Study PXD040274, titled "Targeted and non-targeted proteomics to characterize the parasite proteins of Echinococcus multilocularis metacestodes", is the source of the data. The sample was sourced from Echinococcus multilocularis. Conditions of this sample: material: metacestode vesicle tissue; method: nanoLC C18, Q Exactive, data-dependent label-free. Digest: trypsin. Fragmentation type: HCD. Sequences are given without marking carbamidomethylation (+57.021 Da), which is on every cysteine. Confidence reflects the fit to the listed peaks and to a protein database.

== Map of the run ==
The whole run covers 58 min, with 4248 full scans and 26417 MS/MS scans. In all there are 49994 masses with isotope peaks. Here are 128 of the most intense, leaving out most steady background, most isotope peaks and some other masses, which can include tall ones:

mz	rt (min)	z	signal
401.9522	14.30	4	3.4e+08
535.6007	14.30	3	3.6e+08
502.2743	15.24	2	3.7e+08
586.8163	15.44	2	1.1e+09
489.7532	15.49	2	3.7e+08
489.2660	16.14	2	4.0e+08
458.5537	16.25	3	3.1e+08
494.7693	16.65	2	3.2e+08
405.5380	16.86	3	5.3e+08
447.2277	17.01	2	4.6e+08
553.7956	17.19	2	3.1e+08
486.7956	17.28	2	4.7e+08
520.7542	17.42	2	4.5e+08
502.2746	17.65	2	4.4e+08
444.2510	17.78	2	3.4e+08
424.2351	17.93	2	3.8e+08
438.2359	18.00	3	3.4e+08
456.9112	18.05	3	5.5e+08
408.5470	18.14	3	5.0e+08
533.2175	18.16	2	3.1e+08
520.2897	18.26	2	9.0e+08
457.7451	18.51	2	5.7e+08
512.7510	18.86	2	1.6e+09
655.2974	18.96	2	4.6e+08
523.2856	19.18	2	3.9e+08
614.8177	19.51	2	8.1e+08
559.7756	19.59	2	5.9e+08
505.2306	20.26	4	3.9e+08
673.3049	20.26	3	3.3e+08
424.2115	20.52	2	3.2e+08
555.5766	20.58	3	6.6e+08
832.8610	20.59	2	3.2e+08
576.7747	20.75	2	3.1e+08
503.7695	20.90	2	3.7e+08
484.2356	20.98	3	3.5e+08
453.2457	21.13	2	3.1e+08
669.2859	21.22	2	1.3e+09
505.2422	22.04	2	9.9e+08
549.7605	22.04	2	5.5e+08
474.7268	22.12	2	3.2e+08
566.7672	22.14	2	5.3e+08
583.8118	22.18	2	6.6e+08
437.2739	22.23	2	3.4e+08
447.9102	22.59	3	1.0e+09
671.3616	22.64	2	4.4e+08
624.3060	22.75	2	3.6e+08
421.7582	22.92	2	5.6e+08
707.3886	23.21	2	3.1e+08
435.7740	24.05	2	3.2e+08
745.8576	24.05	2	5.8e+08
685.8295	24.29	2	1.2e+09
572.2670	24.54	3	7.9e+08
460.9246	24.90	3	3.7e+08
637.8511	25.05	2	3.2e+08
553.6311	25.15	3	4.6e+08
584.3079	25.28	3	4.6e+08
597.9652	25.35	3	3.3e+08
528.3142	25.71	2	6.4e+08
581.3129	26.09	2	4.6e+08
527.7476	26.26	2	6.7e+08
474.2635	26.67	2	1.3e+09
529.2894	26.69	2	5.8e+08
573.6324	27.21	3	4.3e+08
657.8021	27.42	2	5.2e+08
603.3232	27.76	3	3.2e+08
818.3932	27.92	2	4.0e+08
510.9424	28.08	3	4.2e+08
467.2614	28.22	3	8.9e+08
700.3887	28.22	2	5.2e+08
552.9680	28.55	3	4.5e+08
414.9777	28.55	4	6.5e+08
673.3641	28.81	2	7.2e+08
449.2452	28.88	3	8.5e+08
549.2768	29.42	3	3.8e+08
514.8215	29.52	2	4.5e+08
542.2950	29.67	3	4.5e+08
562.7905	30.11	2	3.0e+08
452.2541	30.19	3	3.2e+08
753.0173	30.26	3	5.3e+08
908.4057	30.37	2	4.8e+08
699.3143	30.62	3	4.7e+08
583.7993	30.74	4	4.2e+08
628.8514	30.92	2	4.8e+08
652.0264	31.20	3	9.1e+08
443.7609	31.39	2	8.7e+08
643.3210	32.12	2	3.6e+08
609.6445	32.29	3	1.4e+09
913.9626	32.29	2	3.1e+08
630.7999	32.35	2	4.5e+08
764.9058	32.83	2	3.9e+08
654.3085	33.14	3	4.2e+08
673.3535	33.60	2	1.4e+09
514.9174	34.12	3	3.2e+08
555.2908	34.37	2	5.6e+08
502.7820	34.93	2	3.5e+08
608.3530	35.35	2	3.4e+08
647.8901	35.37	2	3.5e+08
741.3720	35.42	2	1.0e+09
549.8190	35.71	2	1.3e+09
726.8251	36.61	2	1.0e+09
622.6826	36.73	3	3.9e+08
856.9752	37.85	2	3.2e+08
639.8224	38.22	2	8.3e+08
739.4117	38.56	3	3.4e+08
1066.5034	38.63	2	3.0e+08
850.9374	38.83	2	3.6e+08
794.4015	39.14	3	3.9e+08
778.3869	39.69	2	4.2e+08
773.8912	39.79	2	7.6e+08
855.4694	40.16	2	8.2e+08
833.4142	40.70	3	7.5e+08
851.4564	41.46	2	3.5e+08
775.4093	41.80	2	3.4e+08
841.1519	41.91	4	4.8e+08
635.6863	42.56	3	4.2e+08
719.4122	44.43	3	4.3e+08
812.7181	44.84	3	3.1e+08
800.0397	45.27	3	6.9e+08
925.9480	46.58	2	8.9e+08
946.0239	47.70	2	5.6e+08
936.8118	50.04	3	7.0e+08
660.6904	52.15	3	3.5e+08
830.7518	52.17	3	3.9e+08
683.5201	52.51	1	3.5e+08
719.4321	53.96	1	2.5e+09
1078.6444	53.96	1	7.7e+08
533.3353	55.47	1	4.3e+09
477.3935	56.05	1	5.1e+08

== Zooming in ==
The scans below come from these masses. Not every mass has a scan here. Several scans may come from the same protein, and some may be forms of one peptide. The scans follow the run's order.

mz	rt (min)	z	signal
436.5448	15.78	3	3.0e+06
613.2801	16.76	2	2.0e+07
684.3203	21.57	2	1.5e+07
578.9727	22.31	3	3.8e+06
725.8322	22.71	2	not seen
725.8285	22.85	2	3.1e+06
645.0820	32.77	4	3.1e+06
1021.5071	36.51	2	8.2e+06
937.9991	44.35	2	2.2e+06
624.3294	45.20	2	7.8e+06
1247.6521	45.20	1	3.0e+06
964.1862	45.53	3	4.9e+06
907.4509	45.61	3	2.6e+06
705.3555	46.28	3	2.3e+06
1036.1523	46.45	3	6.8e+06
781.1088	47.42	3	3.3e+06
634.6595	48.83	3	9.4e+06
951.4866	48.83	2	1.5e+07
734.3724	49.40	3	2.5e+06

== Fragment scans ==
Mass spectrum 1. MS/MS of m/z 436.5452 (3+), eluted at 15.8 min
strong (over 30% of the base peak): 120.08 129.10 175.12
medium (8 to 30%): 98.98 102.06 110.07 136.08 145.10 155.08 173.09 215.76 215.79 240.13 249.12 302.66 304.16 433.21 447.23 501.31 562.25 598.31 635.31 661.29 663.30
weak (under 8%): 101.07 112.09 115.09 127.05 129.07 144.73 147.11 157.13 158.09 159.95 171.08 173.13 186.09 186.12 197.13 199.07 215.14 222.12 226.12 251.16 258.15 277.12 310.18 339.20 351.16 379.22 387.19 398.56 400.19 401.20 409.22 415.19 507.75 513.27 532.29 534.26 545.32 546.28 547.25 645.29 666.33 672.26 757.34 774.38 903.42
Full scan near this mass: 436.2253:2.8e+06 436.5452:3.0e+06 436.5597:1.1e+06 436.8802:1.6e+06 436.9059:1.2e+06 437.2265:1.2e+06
What each peak is:
| m/z | ion |
|---|---|
| 175.12 | y(1) |
| 304.16 | y(2) |
| 433.21 | y(3) |
| 547.25 | y(4) |
| 661.29 | y(5) |
| 774.38 | y(6) |
| 903.42 | y(7) |
| 277.12 | b(2) |
| 534.26 | b(4) |
| 158.09 | y(1)-17 |
| 415.19 | y(3)-18 |
| 507.75 | y(8)-17(2+) |
| 249.12 | a(2) |
| 102.06 | Imm-E |
| 112.09 | Imm-R-17 |
| 120.08 | Imm-F |
Call: FEKELNNEER
Confidence: 99%
Source protein: 14-3-3 protein zeta:delta (EmuJ_001060100, A0A068YL65)

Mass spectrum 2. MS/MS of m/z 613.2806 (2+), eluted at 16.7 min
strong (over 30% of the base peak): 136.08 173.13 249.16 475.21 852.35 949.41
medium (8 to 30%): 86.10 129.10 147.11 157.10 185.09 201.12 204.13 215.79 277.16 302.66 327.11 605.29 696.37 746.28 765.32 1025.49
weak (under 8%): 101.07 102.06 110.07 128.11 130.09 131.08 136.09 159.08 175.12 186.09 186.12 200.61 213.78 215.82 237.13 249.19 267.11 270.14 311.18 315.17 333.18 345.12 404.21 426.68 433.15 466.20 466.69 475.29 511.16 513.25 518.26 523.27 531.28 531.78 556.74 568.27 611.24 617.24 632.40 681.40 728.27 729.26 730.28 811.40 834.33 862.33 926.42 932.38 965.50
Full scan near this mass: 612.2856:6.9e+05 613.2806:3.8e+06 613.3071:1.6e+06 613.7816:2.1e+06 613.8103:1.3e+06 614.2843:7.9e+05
What each peak is:
| m/z | ion |
|---|---|
| 147.11 | y(1) |
| 204.13 | y(2) |
| 333.18 | y(3) |
| 404.21 | y(4) |
| 518.26 | y(5) |
| 605.29 | y(6) |
| 765.32 | y(7) |
| 852.35 | y(8) |
| 426.68 | y(8)(2+) |
| 949.41 | y(9) |
| 475.21 | y(9)(2+) |
| 556.74 | y(10)(2+) |
| 277.16 | b(2) |
| 129.10 | y(1)-18 |
| 130.09 | y(1)-17 |
| 186.12 | y(2)-18 |
| 315.17 | y(3)-18 |
| 834.33 | y(8)-18 |
| 932.38 | y(9)-17 |
| 466.20 | y(9)-18(2+) |
| 466.69 | y(9)-17(2+) |
| 249.16 | a(2) |
| 157.10 | internal-PS-28 |
| 185.09 | internal-PS |
| 327.11 | internal-PSC-18 |
| 345.12 | internal-PSC |
| 433.15 | internal-CSNA |
| 617.24 | internal-PSCSNA |
| 86.10 | Imm-L/I |
| 102.06 | Imm-E |
| 136.08 | Imm-Y |
Call: LYPSCSNAEGK
Confidence: 99%
Source protein: 14-3-3 protein zeta:delta (EmuJ_001060100, A0A068YL65)

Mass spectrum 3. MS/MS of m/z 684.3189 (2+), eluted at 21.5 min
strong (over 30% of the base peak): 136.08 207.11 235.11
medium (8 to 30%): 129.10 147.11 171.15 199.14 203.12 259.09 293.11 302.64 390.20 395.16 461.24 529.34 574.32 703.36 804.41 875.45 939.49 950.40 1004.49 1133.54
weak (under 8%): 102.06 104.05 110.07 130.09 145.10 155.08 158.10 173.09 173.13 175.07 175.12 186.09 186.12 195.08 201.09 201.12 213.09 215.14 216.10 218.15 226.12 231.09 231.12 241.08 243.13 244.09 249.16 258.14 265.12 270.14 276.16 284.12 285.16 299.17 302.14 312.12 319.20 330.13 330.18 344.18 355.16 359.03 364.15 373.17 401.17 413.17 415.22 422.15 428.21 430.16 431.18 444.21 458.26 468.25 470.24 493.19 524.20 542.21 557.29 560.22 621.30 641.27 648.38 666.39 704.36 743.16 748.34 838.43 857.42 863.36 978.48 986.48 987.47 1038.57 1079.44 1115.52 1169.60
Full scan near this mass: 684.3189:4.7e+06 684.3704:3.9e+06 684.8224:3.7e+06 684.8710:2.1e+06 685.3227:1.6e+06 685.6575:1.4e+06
What each peak is:
| m/z | ion |
|---|---|
| 147.11 | y(1) |
| 276.16 | y(2) |
| 390.20 | y(3) |
| 461.24 | y(4) |
| 574.32 | y(5) |
| 703.36 | y(6) |
| 804.41 | y(7) |
| 875.45 | y(8) |
| 1004.49 | y(9) |
| 1133.54 | y(10) |
| 235.11 | b(2) |
| 364.15 | b(3) |
| 493.19 | b(4) |
| 129.10 | y(1)-18 |
| 130.09 | y(1)-17 |
| 258.14 | y(2)-18 |
| 373.17 | y(3)-17 |
| 444.21 | y(4)-17 |
| 557.29 | y(5)-17 |
| 986.48 | y(9)-18 |
| 987.47 | y(9)-17 |
| 1115.52 | y(10)-18 |
| 207.11 | a(2) |
| 145.10 | internal-AT-28 |
| 155.08 | internal-AT-18 |
| 173.09 | internal-AT |
| 186.09 | internal-AN |
| 201.09 | internal-EA |
| 215.14 | internal-EI-28 |
| 216.10 | internal-NE-28 |
| 241.08 | internal-EE-18 |
| 243.13 | internal-EI |
| 244.09 | internal-NE |
| 259.09 | internal-EE |
| 265.12 | internal-YE-28 |
| 284.12 | internal-EAT-18 |
| 293.11 | internal-YE |
| 299.17 | internal-IAN |
| 302.14 | internal-EAT |
| 312.12 | internal-EEA-18 |
| 330.13 | internal-EEA |
| 344.18 | internal-TEI |
| 415.22 | internal-ATEI |
| 422.15 | internal-YEE |
| 431.18 | internal-EEAT |
| 102.06 | Imm-E |
| 136.08 | Imm-Y |
Call: AYEEATEIANEK
Confidence: 99%
Source protein: 14-3-3 protein zeta:delta (EmuJ_001060100, A0A068YL65)
Probable second peptide in the scan: VVMVTGDHPITAK, charge 2, m/z 684.37; its peaks: b(2) 199.14, y(2) 218.15, y(3) 319.20, b(3) 330.18, y(5) 529.34, y(6) 666.39, y(9) 939.49, y(11) 1169.60

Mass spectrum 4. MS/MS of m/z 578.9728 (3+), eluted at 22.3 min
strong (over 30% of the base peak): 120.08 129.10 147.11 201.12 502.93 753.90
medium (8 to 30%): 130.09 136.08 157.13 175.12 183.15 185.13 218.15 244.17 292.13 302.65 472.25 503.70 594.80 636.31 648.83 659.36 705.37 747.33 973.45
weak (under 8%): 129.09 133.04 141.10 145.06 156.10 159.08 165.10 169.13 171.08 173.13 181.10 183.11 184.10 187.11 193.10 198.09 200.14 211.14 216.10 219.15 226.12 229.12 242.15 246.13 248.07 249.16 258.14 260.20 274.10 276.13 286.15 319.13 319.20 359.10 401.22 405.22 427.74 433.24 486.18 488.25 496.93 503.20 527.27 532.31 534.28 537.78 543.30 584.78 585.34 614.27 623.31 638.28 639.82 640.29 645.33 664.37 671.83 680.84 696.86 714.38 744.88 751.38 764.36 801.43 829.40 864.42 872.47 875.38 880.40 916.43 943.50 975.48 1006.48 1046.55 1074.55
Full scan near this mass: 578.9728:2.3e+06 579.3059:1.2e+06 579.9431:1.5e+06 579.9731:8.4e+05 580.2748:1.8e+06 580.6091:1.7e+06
What each peak is:
| m/z | ion |
|---|---|
| 147.11 | y(1) |
| 218.15 | y(2) |
| 319.20 | y(3) |
| 433.24 | y(4) |
| 532.31 | y(5) |
| 527.27 | y(9)(2+) |
| 584.78 | y(10)(2+) |
| 648.83 | y(11)(2+) |
| 705.37 | y(12)(2+) |
| 753.90 | y(13)(2+) |
| 502.93 | y(13)(3+) |
| 229.12 | b(2) |
| 129.10 | y(1)-18 |
| 130.09 | y(1)-17 |
| 200.14 | y(2)-18 |
| 258.14 | y(5)-17(2+) |
| 880.40 | y(8)-17 |
| 639.82 | y(11)-18(2+) |
| 696.86 | y(12)-17(2+) |
| 744.88 | y(13)-18(2+) |
| 801.43 | y(14)-18(2+) |
| 664.37 | b(6)-18 |
| 201.12 | a(2) |
| 136.08 | Imm-Y |
Call: DLPLKDRDSYVNTAK
Confidence: 99%
Source protein: 14-3-3 protein zeta:delta (EmuJ_001060100, A0A068YL65)

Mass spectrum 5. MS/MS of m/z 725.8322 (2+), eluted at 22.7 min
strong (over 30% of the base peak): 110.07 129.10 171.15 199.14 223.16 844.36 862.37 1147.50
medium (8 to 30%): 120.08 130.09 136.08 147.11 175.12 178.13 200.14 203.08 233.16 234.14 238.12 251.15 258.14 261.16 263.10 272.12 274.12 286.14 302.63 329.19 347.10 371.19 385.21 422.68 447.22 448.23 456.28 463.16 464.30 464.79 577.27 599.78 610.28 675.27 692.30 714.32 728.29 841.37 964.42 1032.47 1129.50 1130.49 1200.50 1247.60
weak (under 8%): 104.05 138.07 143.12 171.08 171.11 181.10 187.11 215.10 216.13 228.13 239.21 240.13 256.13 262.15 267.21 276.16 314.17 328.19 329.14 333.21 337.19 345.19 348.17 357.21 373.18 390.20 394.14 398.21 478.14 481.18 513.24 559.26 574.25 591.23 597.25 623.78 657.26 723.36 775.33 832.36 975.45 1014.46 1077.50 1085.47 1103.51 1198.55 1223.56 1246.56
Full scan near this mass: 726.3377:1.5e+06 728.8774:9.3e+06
What each peak is:
| m/z | ion |
|---|---|
| 147.11 | y(1) |
| 276.16 | y(2) |
| 390.20 | y(3) |
| 447.22 | y(4) |
| 610.28 | y(5) |
| 723.36 | y(6) |
| 1085.47 | y(9) |
| 1200.50 | y(10) |
| 251.15 | b(2) |
| 597.25 | b(5) |
| 728.29 | b(6) |
| 841.37 | b(7) |
| 129.10 | y(1)-18 |
| 130.09 | y(1)-17 |
| 258.14 | y(2)-18 |
| 348.17 | b(3)-18 |
| 223.16 | a(2) |
| 347.10 | internal-DCA |
| 478.14 | internal-DCAM |
| 104.05 | Imm-M |
| 110.07 | Imm-H |
| 136.08 | Imm-Y |
Call: HIDCAMIYGNEK
Confidence: 90%
Source protein: Aldo keto reductase (EmuJ_000156200, A0A087W016)

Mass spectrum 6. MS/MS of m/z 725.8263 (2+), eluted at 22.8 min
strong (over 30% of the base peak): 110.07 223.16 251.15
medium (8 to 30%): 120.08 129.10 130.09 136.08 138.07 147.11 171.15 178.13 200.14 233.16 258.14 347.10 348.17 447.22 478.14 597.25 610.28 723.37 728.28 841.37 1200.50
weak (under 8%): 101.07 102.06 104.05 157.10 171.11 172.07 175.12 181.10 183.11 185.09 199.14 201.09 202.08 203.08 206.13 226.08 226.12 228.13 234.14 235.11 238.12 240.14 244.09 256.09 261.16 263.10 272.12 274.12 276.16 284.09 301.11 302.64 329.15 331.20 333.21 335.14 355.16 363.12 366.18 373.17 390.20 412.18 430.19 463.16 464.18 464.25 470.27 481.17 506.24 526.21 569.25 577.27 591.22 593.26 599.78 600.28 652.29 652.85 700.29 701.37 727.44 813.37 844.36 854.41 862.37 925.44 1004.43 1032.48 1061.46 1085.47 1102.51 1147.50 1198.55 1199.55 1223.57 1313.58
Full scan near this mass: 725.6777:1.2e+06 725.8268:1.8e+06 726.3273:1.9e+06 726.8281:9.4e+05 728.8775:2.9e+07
Same precursor as scan 5 and at about the same time. Recurring here: that scan's y(1), y(2), y(3), y(4), y(5), y(6), y(9) and y(10).
What each peak is:
| m/z | ion |
|---|---|
| 147.11 | y(1) |
| 276.16 | y(2) |
| 390.20 | y(3) |
| 447.22 | y(4) |
| 610.28 | y(5) |
| 723.37 | y(6) |
| 854.41 | y(7) |
| 925.44 | y(8) |
| 1085.47 | y(9) |
| 1200.50 | y(10) |
| 1313.58 | y(11) |
| 251.15 | b(2) |
| 366.18 | b(3) |
| 526.21 | b(4) |
| 597.25 | b(5) |
| 728.28 | b(6) |
| 841.37 | b(7) |
| 1004.43 | b(8) |
| 1061.46 | b(9) |
| 129.10 | y(1)-18 |
| 130.09 | y(1)-17 |
| 258.14 | y(2)-18 |
| 373.17 | y(3)-17 |
| 430.19 | y(4)-17 |
| 593.26 | y(5)-17 |
| 348.17 | b(3)-18 |
| 412.18 | b(7)-18(2+) |
| 223.16 | a(2) |
| 569.25 | a(5) |
| 700.29 | a(6) |
| 813.37 | a(7) |
| 172.07 | internal-GN |
| 203.08 | internal-AM |
| 226.08 | internal-NE-18 |
| 244.09 | internal-NE |
| 301.11 | internal-GNE |
| 335.14 | internal-YGN |
| 347.10 | internal-DCA |
| 363.12 | internal-CAM |
| 464.18 | internal-YGNE |
| 478.14 | internal-DCAM |
| 102.06 | Imm-E |
| 104.05 | Imm-M |
| 110.07 | Imm-H |
| 136.08 | Imm-Y |
Call: HIDCAMIYGNEK
Confidence: 99%
Source protein: Aldo keto reductase (EmuJ_000156200, A0A087W016)

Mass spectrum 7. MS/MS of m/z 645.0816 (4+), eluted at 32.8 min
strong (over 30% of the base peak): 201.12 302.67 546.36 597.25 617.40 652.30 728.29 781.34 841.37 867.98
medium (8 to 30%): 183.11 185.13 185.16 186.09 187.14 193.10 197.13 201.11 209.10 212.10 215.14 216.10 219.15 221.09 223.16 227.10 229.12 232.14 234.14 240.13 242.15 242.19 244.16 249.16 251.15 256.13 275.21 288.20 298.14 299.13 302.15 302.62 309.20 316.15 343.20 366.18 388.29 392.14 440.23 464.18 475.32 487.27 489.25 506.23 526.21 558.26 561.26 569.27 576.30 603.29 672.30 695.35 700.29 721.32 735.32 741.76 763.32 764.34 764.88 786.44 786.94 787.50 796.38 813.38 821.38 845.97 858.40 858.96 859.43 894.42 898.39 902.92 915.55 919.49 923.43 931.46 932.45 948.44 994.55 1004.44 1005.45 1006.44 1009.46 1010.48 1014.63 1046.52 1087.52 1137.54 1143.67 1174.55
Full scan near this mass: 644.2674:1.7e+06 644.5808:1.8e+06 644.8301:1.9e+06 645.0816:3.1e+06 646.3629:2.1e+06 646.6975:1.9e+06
What each peak is:
| m/z | ion |
|---|---|
| 275.21 | y(2) |
| 388.29 | y(3) |
| 475.32 | y(4) |
| 546.36 | y(5) |
| 617.40 | y(6) |
| 309.20 | y(6)(2+) |
| 244.16 | y(7)(3+) |
| 787.50 | y(8) |
| 915.55 | y(10) |
| 1014.63 | y(11) |
| 1143.67 | y(12) |
| 786.44 | y(16)(2+) |
| 867.98 | y(17)(2+) |
| 251.15 | b(2) |
| 366.18 | b(3) |
| 526.21 | b(4) |
| 597.25 | b(5) |
| 299.13 | b(5)(2+) |
| 728.29 | b(6) |
| 841.37 | b(7) |
| 1004.44 | b(8) |
| 781.34 | b(13)(2+) |
| 923.43 | b(17)(2+) |
| 858.96 | y(17)-18(2+) |
| 223.16 | a(2) |
| 700.29 | a(6) |
| 813.38 | a(7) |
| 183.11 | internal-SL-18 |
| 185.13 | internal-IA |
| 186.09 | internal-GAG |
| 193.10 | internal-YG-28 |
| 201.12 | internal-SL |
| 221.09 | internal-YG |
| 229.12 | internal-ID |
| 242.15 | internal-AGI |
| 242.19 | internal-LK |
| 343.20 | internal-IAAS |
| 464.18 | internal-YGNE |
| 786.94 | y(16)(2+) isotope |
| 1005.45 | b(8) isotope |
Call: HIDCAMIYGNEKEVGAGIAASLKK with an M+2 precursor
Confidence: 99%
Source protein: Aldo keto reductase (EmuJ_000156200, A0A087W016)

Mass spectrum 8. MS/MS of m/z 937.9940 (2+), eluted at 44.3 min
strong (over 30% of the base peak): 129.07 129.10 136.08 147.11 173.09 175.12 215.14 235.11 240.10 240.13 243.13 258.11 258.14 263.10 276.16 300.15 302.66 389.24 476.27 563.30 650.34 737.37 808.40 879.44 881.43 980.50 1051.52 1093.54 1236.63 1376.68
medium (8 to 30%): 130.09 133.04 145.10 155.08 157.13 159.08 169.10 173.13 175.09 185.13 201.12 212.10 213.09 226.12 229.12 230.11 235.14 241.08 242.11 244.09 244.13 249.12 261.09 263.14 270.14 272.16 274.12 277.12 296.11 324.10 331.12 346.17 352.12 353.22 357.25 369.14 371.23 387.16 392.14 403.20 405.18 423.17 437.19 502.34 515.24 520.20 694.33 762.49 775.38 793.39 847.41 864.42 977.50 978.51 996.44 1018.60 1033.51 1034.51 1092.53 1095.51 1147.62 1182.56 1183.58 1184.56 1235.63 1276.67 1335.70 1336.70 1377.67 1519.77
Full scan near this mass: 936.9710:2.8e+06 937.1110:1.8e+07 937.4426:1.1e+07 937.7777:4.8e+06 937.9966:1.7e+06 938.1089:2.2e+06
What each peak is:
| m/z | ion |
|---|---|
| 175.12 | y(1) |
| 502.34 | y(4) |
| 762.49 | y(6) |
| 1018.60 | y(8) |
| 1276.67 | y(10) |
| 1519.77 | y(12) |
| 243.13 | b(2) |
| 808.40 | y(13)-17(2+) |
| 1095.51 | b(9)-18 |
| 215.14 | a(2) |
Call: ELINEEEQQFLLTLR
Confidence: 90%
Source protein: Alanine--tRNA ligase (EmuJ_000437500, A0A068Y4M4)

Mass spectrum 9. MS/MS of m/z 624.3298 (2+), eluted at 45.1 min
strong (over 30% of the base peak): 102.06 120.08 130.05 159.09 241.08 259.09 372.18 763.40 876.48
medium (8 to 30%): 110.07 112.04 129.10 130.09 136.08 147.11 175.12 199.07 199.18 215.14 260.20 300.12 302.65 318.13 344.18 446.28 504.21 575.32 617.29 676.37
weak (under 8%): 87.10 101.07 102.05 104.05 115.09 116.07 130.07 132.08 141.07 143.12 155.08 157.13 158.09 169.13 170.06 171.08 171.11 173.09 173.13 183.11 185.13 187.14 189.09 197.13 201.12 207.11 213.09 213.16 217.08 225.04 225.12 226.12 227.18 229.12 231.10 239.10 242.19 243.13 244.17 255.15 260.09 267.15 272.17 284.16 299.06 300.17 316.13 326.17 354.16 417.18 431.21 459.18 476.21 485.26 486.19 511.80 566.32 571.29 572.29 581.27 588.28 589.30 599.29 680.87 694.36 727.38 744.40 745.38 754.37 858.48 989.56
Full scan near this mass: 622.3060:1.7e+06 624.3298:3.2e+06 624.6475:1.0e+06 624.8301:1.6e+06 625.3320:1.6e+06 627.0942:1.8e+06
What each peak is:
| m/z | ion |
|---|---|
| 147.11 | y(1) |
| 260.20 | y(2) |
| 446.28 | y(3) |
| 575.32 | y(4) |
| 676.37 | y(5) |
| 763.40 | y(6) |
| 876.48 | y(7) |
| 989.56 | y(8) |
| 130.05 | b(1) |
| 259.09 | b(2) |
| 372.18 | b(3) |
| 485.26 | b(4) |
| 129.10 | y(1)-18 |
| 130.09 | y(1)-17 |
| 242.19 | y(2)-18 |
| 745.38 | y(6)-18 |
| 858.48 | y(7)-18 |
| 241.08 | b(2)-18 |
| 354.16 | b(3)-18 |
| 102.06 | a(1) |
| 231.10 | a(2) |
| 344.18 | a(3) |
| 171.08 | internal-ST-18 |
| 173.13 | internal-LS-28 |
| 183.11 | internal-LS-18 |
| 189.09 | internal-ST |
| 199.18 | internal-LL-28 |
| 201.12 | internal-LS |
| 215.14 | internal-EL-28 |
| 225.12 | internal-EL-18 |
| 227.18 | internal-LL |
| 243.13 | internal-EL |
| 272.17 | internal-WL-28 |
| 300.12 | internal-STE-18 |
| 300.17 | internal-WL |
| 316.13 | internal-EW |
| 318.13 | internal-STE |
| 417.18 | internal-TEW |
| 431.21 | internal-LSTE |
| 504.21 | internal-STEW |
| 159.09 | Imm-W |
Call: (+42.01)-SELLSTEWLK
Confidence: 99%
Source protein: 14-3-3 protein zeta:delta (EmuJ_001060100, A0A068YL65)

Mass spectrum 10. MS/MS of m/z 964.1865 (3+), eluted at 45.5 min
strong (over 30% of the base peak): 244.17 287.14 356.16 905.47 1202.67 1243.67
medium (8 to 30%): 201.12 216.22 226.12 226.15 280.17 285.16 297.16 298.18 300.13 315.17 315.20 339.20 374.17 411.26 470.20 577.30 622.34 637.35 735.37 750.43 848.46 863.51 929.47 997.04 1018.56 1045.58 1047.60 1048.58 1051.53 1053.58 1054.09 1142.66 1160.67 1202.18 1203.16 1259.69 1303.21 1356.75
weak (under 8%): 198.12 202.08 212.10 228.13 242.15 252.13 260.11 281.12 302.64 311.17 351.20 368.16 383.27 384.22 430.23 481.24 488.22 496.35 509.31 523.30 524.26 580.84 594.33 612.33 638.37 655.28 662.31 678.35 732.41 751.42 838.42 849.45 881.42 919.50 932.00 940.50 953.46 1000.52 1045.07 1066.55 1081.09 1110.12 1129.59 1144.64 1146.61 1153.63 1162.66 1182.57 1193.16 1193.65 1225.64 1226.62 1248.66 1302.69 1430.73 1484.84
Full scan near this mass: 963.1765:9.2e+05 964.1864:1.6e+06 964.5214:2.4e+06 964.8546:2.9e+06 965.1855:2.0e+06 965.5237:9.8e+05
What each peak is:
| m/z | ion |
|---|---|
| 244.17 | y(2) |
| 315.20 | y(3) |
| 430.23 | y(4) |
| 577.30 | y(5) |
| 678.35 | y(6) |
| 735.37 | y(7) |
| 848.46 | y(8) |
| 905.47 | y(9) |
| 1018.56 | y(10) |
| 1146.61 | y(11) |
| 1243.67 | y(12) |
| 622.34 | y(12)(2+) |
| 1356.75 | y(13) |
| 1484.84 | y(14) |
| 940.50 | y(18)(2+) |
| 997.04 | y(19)(2+) |
| 1053.58 | y(20)(2+) |
| 1110.12 | y(21)(2+) |
| 1202.18 | y(23)(2+) |
| 287.14 | b(2) |
| 374.17 | b(3) |
| 488.22 | b(4) |
| 226.15 | y(2)-18 |
| 298.18 | y(3)-17 |
| 1129.59 | y(11)-17 |
| 1225.64 | y(12)-18 |
| 932.00 | y(18)-17(2+) |
| 1045.07 | y(20)-17(2+) |
| 1144.64 | y(22)-18(2+) |
| 1193.16 | y(23)-18(2+) |
| 1193.65 | y(23)-17(2+) |
| 356.16 | b(3)-18 |
| 470.20 | b(4)-18 |
| 655.28 | b(6)-17 |
| 198.12 | internal-PQ-28 |
| 201.12 | internal-IS |
| 202.08 | internal-SN |
| 212.10 | internal-NP |
| 226.12 | internal-PQ |
| 228.13 | internal-LN |
| 242.15 | internal-QL |
| 297.16 | internal-ISN-18 |
| 315.17 | internal-ISN |
| 339.20 | internal-IPQ |
| 411.26 | internal-PSLL |
| 509.31 | internal-PQLGL |
| 1045.58 | y(20)-17(2+) isotope |
| 1054.09 | y(20)(2+) isotope |
Call: (+42.01)-MISNPSLLLNSGHKIPQLGLGTFDAPK
Confidence: 99%
Source protein: Aldo keto reductase (EmuJ_000156200, A0A087W016)
Probable second peptide in the scan: GVGAVPFVTTTMSPTGYCLDGSTEIFGK, charge 3, m/z 964.80; its peaks: b(4) 285.16, y(3) 351.20, b(5) 384.22, y(8) 838.42, y(9) 953.46

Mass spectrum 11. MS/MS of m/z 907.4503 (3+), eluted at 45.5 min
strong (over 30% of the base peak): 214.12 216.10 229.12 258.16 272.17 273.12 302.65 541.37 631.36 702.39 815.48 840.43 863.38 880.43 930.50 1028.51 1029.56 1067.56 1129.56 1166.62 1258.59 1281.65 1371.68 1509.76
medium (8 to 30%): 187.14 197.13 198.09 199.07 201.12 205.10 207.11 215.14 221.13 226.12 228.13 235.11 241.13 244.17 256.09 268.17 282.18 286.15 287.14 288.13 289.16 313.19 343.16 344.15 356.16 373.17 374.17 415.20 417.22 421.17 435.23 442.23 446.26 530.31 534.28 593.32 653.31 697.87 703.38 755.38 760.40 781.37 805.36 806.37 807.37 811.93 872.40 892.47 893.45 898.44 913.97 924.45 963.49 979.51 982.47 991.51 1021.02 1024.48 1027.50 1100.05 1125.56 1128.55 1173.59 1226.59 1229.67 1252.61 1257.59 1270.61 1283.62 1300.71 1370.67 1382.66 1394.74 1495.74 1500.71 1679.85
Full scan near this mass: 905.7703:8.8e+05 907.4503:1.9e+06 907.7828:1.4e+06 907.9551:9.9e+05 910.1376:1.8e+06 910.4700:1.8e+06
What each peak is:
| m/z | ion |
|---|---|
| 289.16 | y(2) |
| 417.22 | y(3) |
| 530.31 | y(4) |
| 631.36 | y(5) |
| 702.39 | y(6) |
| 815.48 | y(7) |
| 930.50 | y(8) |
| 1067.56 | y(9) |
| 534.28 | y(9)(2+) |
| 1166.62 | y(10) |
| 1281.65 | y(11) |
| 1394.74 | y(12) |
| 697.87 | y(12)(2+) |
| 1509.76 | y(13) |
| 755.38 | y(13)(2+) |
| 811.93 | y(14)(2+) |
| 1679.85 | y(15) |
| 840.43 | y(15)(2+) |
| 913.97 | y(16)(2+) |
| 963.49 | y(17)(2+) |
| 1021.02 | y(18)(2+) |
| 1100.05 | y(20)(2+) |
| 1173.59 | y(21)(2+) |
| 216.10 | b(2) |
| 273.12 | b(3) |
| 374.17 | b(4) |
| 198.09 | b(2)-18 |
| 199.07 | b(2)-17 |
| 256.09 | b(3)-17 |
| 356.16 | b(4)-18 |
| 287.14 | internal-QGT |
| 421.17 | internal-FGTD |
Call: SQGTFGTDVFGIDLDVHDIATLQNR with an M+1 precursor
Confidence: 99%
Source protein: Alanine--tRNA ligase (EmuJ_000437500, A0A068Y4M4)

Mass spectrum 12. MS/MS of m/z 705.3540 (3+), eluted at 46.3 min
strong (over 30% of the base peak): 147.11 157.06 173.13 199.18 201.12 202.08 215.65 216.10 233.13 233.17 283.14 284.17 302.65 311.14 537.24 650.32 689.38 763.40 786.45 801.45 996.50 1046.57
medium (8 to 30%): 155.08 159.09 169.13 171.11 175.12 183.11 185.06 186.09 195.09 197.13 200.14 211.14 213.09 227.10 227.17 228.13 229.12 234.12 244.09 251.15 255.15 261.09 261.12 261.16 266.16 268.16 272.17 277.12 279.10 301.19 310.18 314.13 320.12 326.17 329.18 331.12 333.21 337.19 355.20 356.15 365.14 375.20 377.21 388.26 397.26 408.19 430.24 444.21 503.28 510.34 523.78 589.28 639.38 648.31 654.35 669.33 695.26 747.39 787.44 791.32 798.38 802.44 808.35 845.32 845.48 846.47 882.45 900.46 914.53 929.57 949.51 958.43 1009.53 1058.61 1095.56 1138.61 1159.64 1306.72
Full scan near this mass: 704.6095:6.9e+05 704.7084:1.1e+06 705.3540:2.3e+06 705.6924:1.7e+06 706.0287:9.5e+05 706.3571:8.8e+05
What each peak is:
| m/z | ion |
|---|---|
| 147.11 | y(1) |
| 284.17 | y(2) |
| 397.26 | y(3) |
| 510.34 | y(4) |
| 639.38 | y(5) |
| 786.45 | y(6) |
| 949.51 | y(7) |
| 1046.57 | y(8) |
| 523.78 | y(8)(2+) |
| 1159.64 | y(9) |
| 1306.72 | y(10) |
| 202.08 | b(2) |
| 365.14 | b(3) |
| 695.26 | b(6) |
| 808.35 | b(7) |
| 266.16 | y(2)-18 |
| 185.06 | b(2)-17 |
| 791.32 | b(7)-17 |
| 329.18 | internal-TNL |
| 331.12 | internal-DTN |
| 375.20 | internal-NLF |
| 408.19 | internal-PYF |
| 503.28 | internal-FEII |
| 537.24 | internal-PYFE |
| 650.32 | internal-PYFEI |
| 763.40 | internal-PYFEII |
Call: SNYDTNLFLPYFEIIHK
Confidence: 90%
Source protein: Alanine--tRNA ligase (EmuJ_000437500, A0A068Y4M4)

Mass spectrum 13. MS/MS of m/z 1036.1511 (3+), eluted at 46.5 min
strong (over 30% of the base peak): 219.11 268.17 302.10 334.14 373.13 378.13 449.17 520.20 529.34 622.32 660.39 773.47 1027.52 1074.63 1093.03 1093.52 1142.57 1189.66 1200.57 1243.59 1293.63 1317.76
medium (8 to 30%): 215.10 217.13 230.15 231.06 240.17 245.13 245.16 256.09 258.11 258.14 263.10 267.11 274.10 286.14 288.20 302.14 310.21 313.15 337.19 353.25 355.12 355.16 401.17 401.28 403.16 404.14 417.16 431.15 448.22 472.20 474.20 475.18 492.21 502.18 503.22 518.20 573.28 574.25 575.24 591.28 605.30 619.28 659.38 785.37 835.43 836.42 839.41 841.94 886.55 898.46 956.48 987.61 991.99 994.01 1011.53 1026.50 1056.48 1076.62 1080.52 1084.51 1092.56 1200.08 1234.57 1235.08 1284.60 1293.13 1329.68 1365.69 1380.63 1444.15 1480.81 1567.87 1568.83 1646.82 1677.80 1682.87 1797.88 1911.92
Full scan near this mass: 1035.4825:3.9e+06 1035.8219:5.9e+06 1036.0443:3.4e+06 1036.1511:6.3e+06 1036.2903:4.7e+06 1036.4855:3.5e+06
What each peak is:
| m/z | ion |
|---|---|
| 288.20 | y(2) |
| 401.28 | y(3) |
| 529.34 | y(4) |
| 660.39 | y(5) |
| 773.47 | y(6) |
| 886.55 | y(7) |
| 987.61 | y(8) |
| 1074.63 | y(9) |
| 1189.66 | y(10) |
| 1317.76 | y(11) |
| 659.38 | y(11)(2+) |
| 1480.81 | y(12) |
| 1567.87 | y(13) |
| 1682.87 | y(14) |
| 841.94 | y(14)(2+) |
| 1797.88 | y(15) |
| 1911.92 | y(16) |
| 956.48 | y(16)(2+) |
| 991.99 | y(17)(2+) |
| 1093.03 | y(19)(2+) |
| 1142.57 | y(20)(2+) |
| 1200.08 | y(21)(2+) |
| 1243.59 | y(22)(2+) |
| 1293.13 | y(23)(2+) |
| 219.11 | b(2) |
| 334.14 | b(3) |
| 449.17 | b(4) |
| 520.20 | b(5) |
| 619.28 | b(6) |
| 1026.50 | y(18)-18(2+) |
| 1084.51 | y(19)-17(2+) |
| 1234.57 | y(22)-18(2+) |
| 1235.08 | y(22)-17(2+) |
| 1284.60 | y(23)-17(2+) |
| 431.15 | b(4)-18 |
| 502.18 | b(5)-18 |
| 492.21 | a(5) |
| 591.28 | a(6) |
| 215.10 | internal-DV |
| 231.06 | internal-DD |
| 245.13 | internal-IM |
| 256.09 | internal-DSA-18 |
| 258.14 | internal-AVS |
| 263.10 | internal-FD |
| 274.10 | internal-DSA |
| 286.14 | internal-DAV |
| 302.10 | internal-DDA |
| 302.14 | internal-VSD |
| 378.13 | internal-FDD |
| 401.17 | internal-DDAV |
| 417.16 | internal-SDVD |
| 1293.63 | y(23)(2+) isotope |
Call: AFDDAVSDVDSANDDSYKDSTLIMQLLR with an M+2 precursor
Confidence: 99%
Source protein: 14-3-3 protein zeta:delta (EmuJ_001060100, A0A068YL65)

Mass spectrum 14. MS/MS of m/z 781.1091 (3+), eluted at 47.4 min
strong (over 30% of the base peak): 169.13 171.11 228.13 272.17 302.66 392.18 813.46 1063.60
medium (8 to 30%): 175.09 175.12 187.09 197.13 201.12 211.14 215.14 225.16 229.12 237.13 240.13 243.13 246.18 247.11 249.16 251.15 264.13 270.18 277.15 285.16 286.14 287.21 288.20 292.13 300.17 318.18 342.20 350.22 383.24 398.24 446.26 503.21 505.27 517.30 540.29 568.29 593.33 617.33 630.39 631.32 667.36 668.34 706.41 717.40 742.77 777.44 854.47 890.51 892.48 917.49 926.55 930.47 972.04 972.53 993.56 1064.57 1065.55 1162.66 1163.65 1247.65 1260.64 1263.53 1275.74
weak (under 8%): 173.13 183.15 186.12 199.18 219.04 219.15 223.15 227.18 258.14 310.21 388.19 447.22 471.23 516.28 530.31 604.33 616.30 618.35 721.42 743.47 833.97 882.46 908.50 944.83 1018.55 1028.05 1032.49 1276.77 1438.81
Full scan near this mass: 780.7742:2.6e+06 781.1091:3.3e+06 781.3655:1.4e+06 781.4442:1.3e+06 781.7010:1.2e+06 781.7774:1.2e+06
What each peak is:
| m/z | ion |
|---|---|
| 246.18 | y(2) |
| 383.24 | y(3) |
| 530.31 | y(4) |
| 617.33 | y(5) |
| 813.46 | y(7) |
| 926.55 | y(8) |
| 1063.60 | y(9) |
| 1162.66 | y(10) |
| 1275.74 | y(11) |
| 1438.81 | y(12) |
| 833.97 | y(14)(2+) |
| 890.51 | y(15)(2+) |
| 972.04 | y(16)(2+) |
| 171.11 | b(2) |
| 270.18 | b(3) |
| 398.24 | b(4) |
| 1065.55 | b(9) |
| 300.17 | y(5)-18(2+) |
| 310.21 | internal-LPV |
| 342.20 | internal-LDL |
| 350.22 | internal-LVH |
| 392.18 | internal-YLD |
| 471.23 | internal-VSFH |
| 568.29 | internal-PVSFH |
| 667.36 | internal-PVSFHV |
Call: LGVQYLDLYLVHLPVSFHVK with an M+1 precursor
Confidence: 99%
Source protein: Aldo keto reductase (EmuJ_000156200, A0A087W016)

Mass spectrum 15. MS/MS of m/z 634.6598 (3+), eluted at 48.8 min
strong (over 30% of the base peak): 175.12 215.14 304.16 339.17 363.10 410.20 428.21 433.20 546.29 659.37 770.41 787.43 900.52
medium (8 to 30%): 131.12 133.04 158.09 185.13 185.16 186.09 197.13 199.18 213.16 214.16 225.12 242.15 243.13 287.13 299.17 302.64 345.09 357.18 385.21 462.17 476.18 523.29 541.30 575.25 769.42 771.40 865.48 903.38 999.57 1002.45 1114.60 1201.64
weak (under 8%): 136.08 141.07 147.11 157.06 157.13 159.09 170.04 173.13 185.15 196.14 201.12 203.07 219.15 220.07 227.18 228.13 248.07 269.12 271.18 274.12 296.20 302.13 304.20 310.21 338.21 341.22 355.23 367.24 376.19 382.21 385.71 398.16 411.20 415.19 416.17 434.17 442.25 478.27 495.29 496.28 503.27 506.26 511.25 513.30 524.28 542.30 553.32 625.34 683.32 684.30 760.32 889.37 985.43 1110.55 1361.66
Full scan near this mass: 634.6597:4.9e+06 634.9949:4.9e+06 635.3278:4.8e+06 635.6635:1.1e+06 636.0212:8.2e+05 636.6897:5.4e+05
What each peak is:
| m/z | ion |
|---|---|
| 175.12 | y(1) |
| 304.16 | y(2) |
| 433.20 | y(3) |
| 546.29 | y(4) |
| 659.37 | y(5) |
| 787.43 | y(6) |
| 900.52 | y(7) |
| 1201.64 | y(10) |
| 1361.66 | y(11) |
| 243.13 | b(2) |
| 357.18 | b(3) |
| 428.21 | b(4) |
| 541.30 | b(5) |
| 903.38 | b(8) |
| 1002.45 | b(9) |
| 158.09 | y(1)-17 |
| 287.13 | y(2)-17 |
| 415.19 | y(3)-18 |
| 769.42 | y(6)-18 |
| 770.41 | y(6)-17 |
| 385.21 | y(6)-18(2+) |
| 385.71 | y(6)-17(2+) |
| 442.25 | y(7)-17(2+) |
| 225.12 | b(2)-18 |
| 339.17 | b(3)-18 |
| 410.20 | b(4)-18 |
| 523.29 | b(5)-18 |
| 683.32 | b(6)-18 |
| 684.30 | b(6)-17 |
| 985.43 | b(9)-17 |
| 215.14 | a(2) |
| 513.30 | a(5) |
| 157.13 | internal-AI-28 |
| 185.13 | internal-AI |
| 185.16 | internal-VL-28 |
| 186.09 | internal-NA |
| 199.18 | internal-LI-28 |
| 203.07 | internal-SD |
| 213.16 | internal-VL |
| 214.16 | internal-LQ-28 |
| 220.07 | internal-CS-28 |
| 227.18 | internal-LI |
| 228.13 | internal-LN |
| 242.15 | internal-LQ |
| 248.07 | internal-CS |
| 274.12 | internal-IC |
| 299.17 | internal-LNA |
| 302.13 | internal-SDV |
| 341.22 | internal-VLQ |
| 345.09 | internal-CSD-18 |
| 355.23 | internal-LQL |
| 363.10 | internal-CSD |
| 462.17 | internal-CSDV |
| 476.18 | internal-ICSD |
| 133.04 | Imm-C(cam) |
Call: ELNAICSDVLQLIEER
Confidence: 99%
Source protein: 14-3-3 protein zeta:delta (EmuJ_001060100, A0A068YL65)

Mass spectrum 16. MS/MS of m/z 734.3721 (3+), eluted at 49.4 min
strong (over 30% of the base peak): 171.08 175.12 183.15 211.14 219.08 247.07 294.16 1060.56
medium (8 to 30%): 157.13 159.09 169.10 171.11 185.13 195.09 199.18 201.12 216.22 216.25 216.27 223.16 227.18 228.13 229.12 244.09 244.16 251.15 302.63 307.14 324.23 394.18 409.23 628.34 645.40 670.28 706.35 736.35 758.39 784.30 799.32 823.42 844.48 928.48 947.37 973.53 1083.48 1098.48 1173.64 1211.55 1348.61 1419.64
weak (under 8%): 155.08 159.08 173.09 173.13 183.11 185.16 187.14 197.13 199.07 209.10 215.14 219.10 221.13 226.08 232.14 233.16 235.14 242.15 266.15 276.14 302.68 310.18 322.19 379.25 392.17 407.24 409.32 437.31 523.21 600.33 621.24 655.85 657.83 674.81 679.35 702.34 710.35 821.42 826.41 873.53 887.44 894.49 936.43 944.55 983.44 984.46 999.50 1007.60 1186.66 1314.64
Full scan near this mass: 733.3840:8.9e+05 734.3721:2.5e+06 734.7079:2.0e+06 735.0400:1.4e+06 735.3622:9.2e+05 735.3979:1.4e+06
What each peak is:
| m/z | ion |
|---|---|
| 307.14 | y(2) |
| 394.18 | y(3) |
| 523.21 | y(4) |
| 670.28 | y(5) |
| 799.32 | y(6) |
| 983.44 | y(8) |
| 1098.48 | y(9) |
| 1211.55 | y(10) |
| 1348.61 | y(11) |
| 674.81 | y(11)(2+) |
| 1419.64 | y(12) |
| 823.42 | y(14)(2+) |
| 928.48 | y(16)(2+) |
| 247.07 | b(2) |
| 219.08 | a(2) |
| 322.19 | internal-LAH |
| 324.23 | internal-PLI |
| 437.31 | internal-PLIL |
| 645.40 | internal-PLILAH |
Call: DMVPLILAHLDAIEFESCK
Confidence: 99%
Source protein: Calcium binding protein 39 (EmuJ_000203600, A0A087W0P8)

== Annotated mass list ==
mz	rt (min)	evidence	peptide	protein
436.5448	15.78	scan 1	FEKELNNEER	14-3-3 protein zeta:delta (A0A068YL65)
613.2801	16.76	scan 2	LYPSCSNAEGK	14-3-3 protein zeta:delta (A0A068YL65)
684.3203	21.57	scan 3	AYEEATEIANEK	14-3-3 protein zeta:delta (A0A068YL65)
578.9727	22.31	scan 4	DLPLKDRDSYVNTAK	14-3-3 protein zeta:delta (A0A068YL65)
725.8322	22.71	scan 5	HIDCAMIYGNEK	Aldo keto reductase (A0A087W016)
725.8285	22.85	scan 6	HIDCAMIYGNEK	Aldo keto reductase (A0A087W016)
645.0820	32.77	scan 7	HIDCAMIYGNEKEVGAGIAASLKK with an M+2 precursor	Aldo keto reductase (A0A087W016)
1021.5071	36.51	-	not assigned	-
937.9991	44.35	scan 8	ELINEEEQQFLLTLR	Alanine--tRNA ligase (A0A068Y4M4)
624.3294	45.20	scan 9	(+42.01)-SELLSTEWLK	14-3-3 protein zeta:delta (A0A068YL65)
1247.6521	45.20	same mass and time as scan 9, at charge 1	(+42.01)-SELLSTEWLK	14-3-3 protein zeta:delta (A0A068YL65)
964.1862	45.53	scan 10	(+42.01)-MISNPSLLLNSGHKIPQLGLGTFDAPK	Aldo keto reductase (A0A087W016)
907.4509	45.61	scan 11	SQGTFGTDVFGIDLDVHDIATLQNR with an M+1 precursor	Alanine--tRNA ligase (A0A068Y4M4)
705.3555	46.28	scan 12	SNYDTNLFLPYFEIIHK	Alanine--tRNA ligase (A0A068Y4M4)
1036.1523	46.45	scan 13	AFDDAVSDVDSANDDSYKDSTLIMQLLR with an M+2 precursor	14-3-3 protein zeta:delta (A0A068YL65)
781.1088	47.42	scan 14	LGVQYLDLYLVHLPVSFHVK with an M+1 precursor	Aldo keto reductase (A0A087W016)
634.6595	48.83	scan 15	ELNAICSDVLQLIEER	14-3-3 protein zeta:delta (A0A068YL65)
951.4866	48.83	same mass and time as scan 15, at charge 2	ELNAICSDVLQLIEER	14-3-3 protein zeta:delta (A0A068YL65)
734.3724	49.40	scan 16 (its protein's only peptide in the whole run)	DMVPLILAHLDAIEFESCK	Calcium binding protein 39 (A0A087W0P8) (rests on one peptide)

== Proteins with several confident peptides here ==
- Scans 1, 2, 3, 4, 9, 13 and 15: 7 peptides of 14-3-3 protein zeta:delta (EmuJ_001060100, A0A068YL65). These scans cover residues 2-26, 47-56, 103-129, 162-173 and 209-236 of its 256 residues.
- Scans 5, 6, 7, 10 and 14: 4 peptides of Aldo keto reductase (EmuJ_000156200, A0A087W016). These scans cover residues 1-27, 44-67 and 102-121 of its 152 residues.
- Scans 8, 11 and 12: 3 peptides of Alanine--tRNA ligase (EmuJ_000437500, A0A068Y4M4). These scans cover residues 256-272, 373-387 and 454-478 of its 972 residues.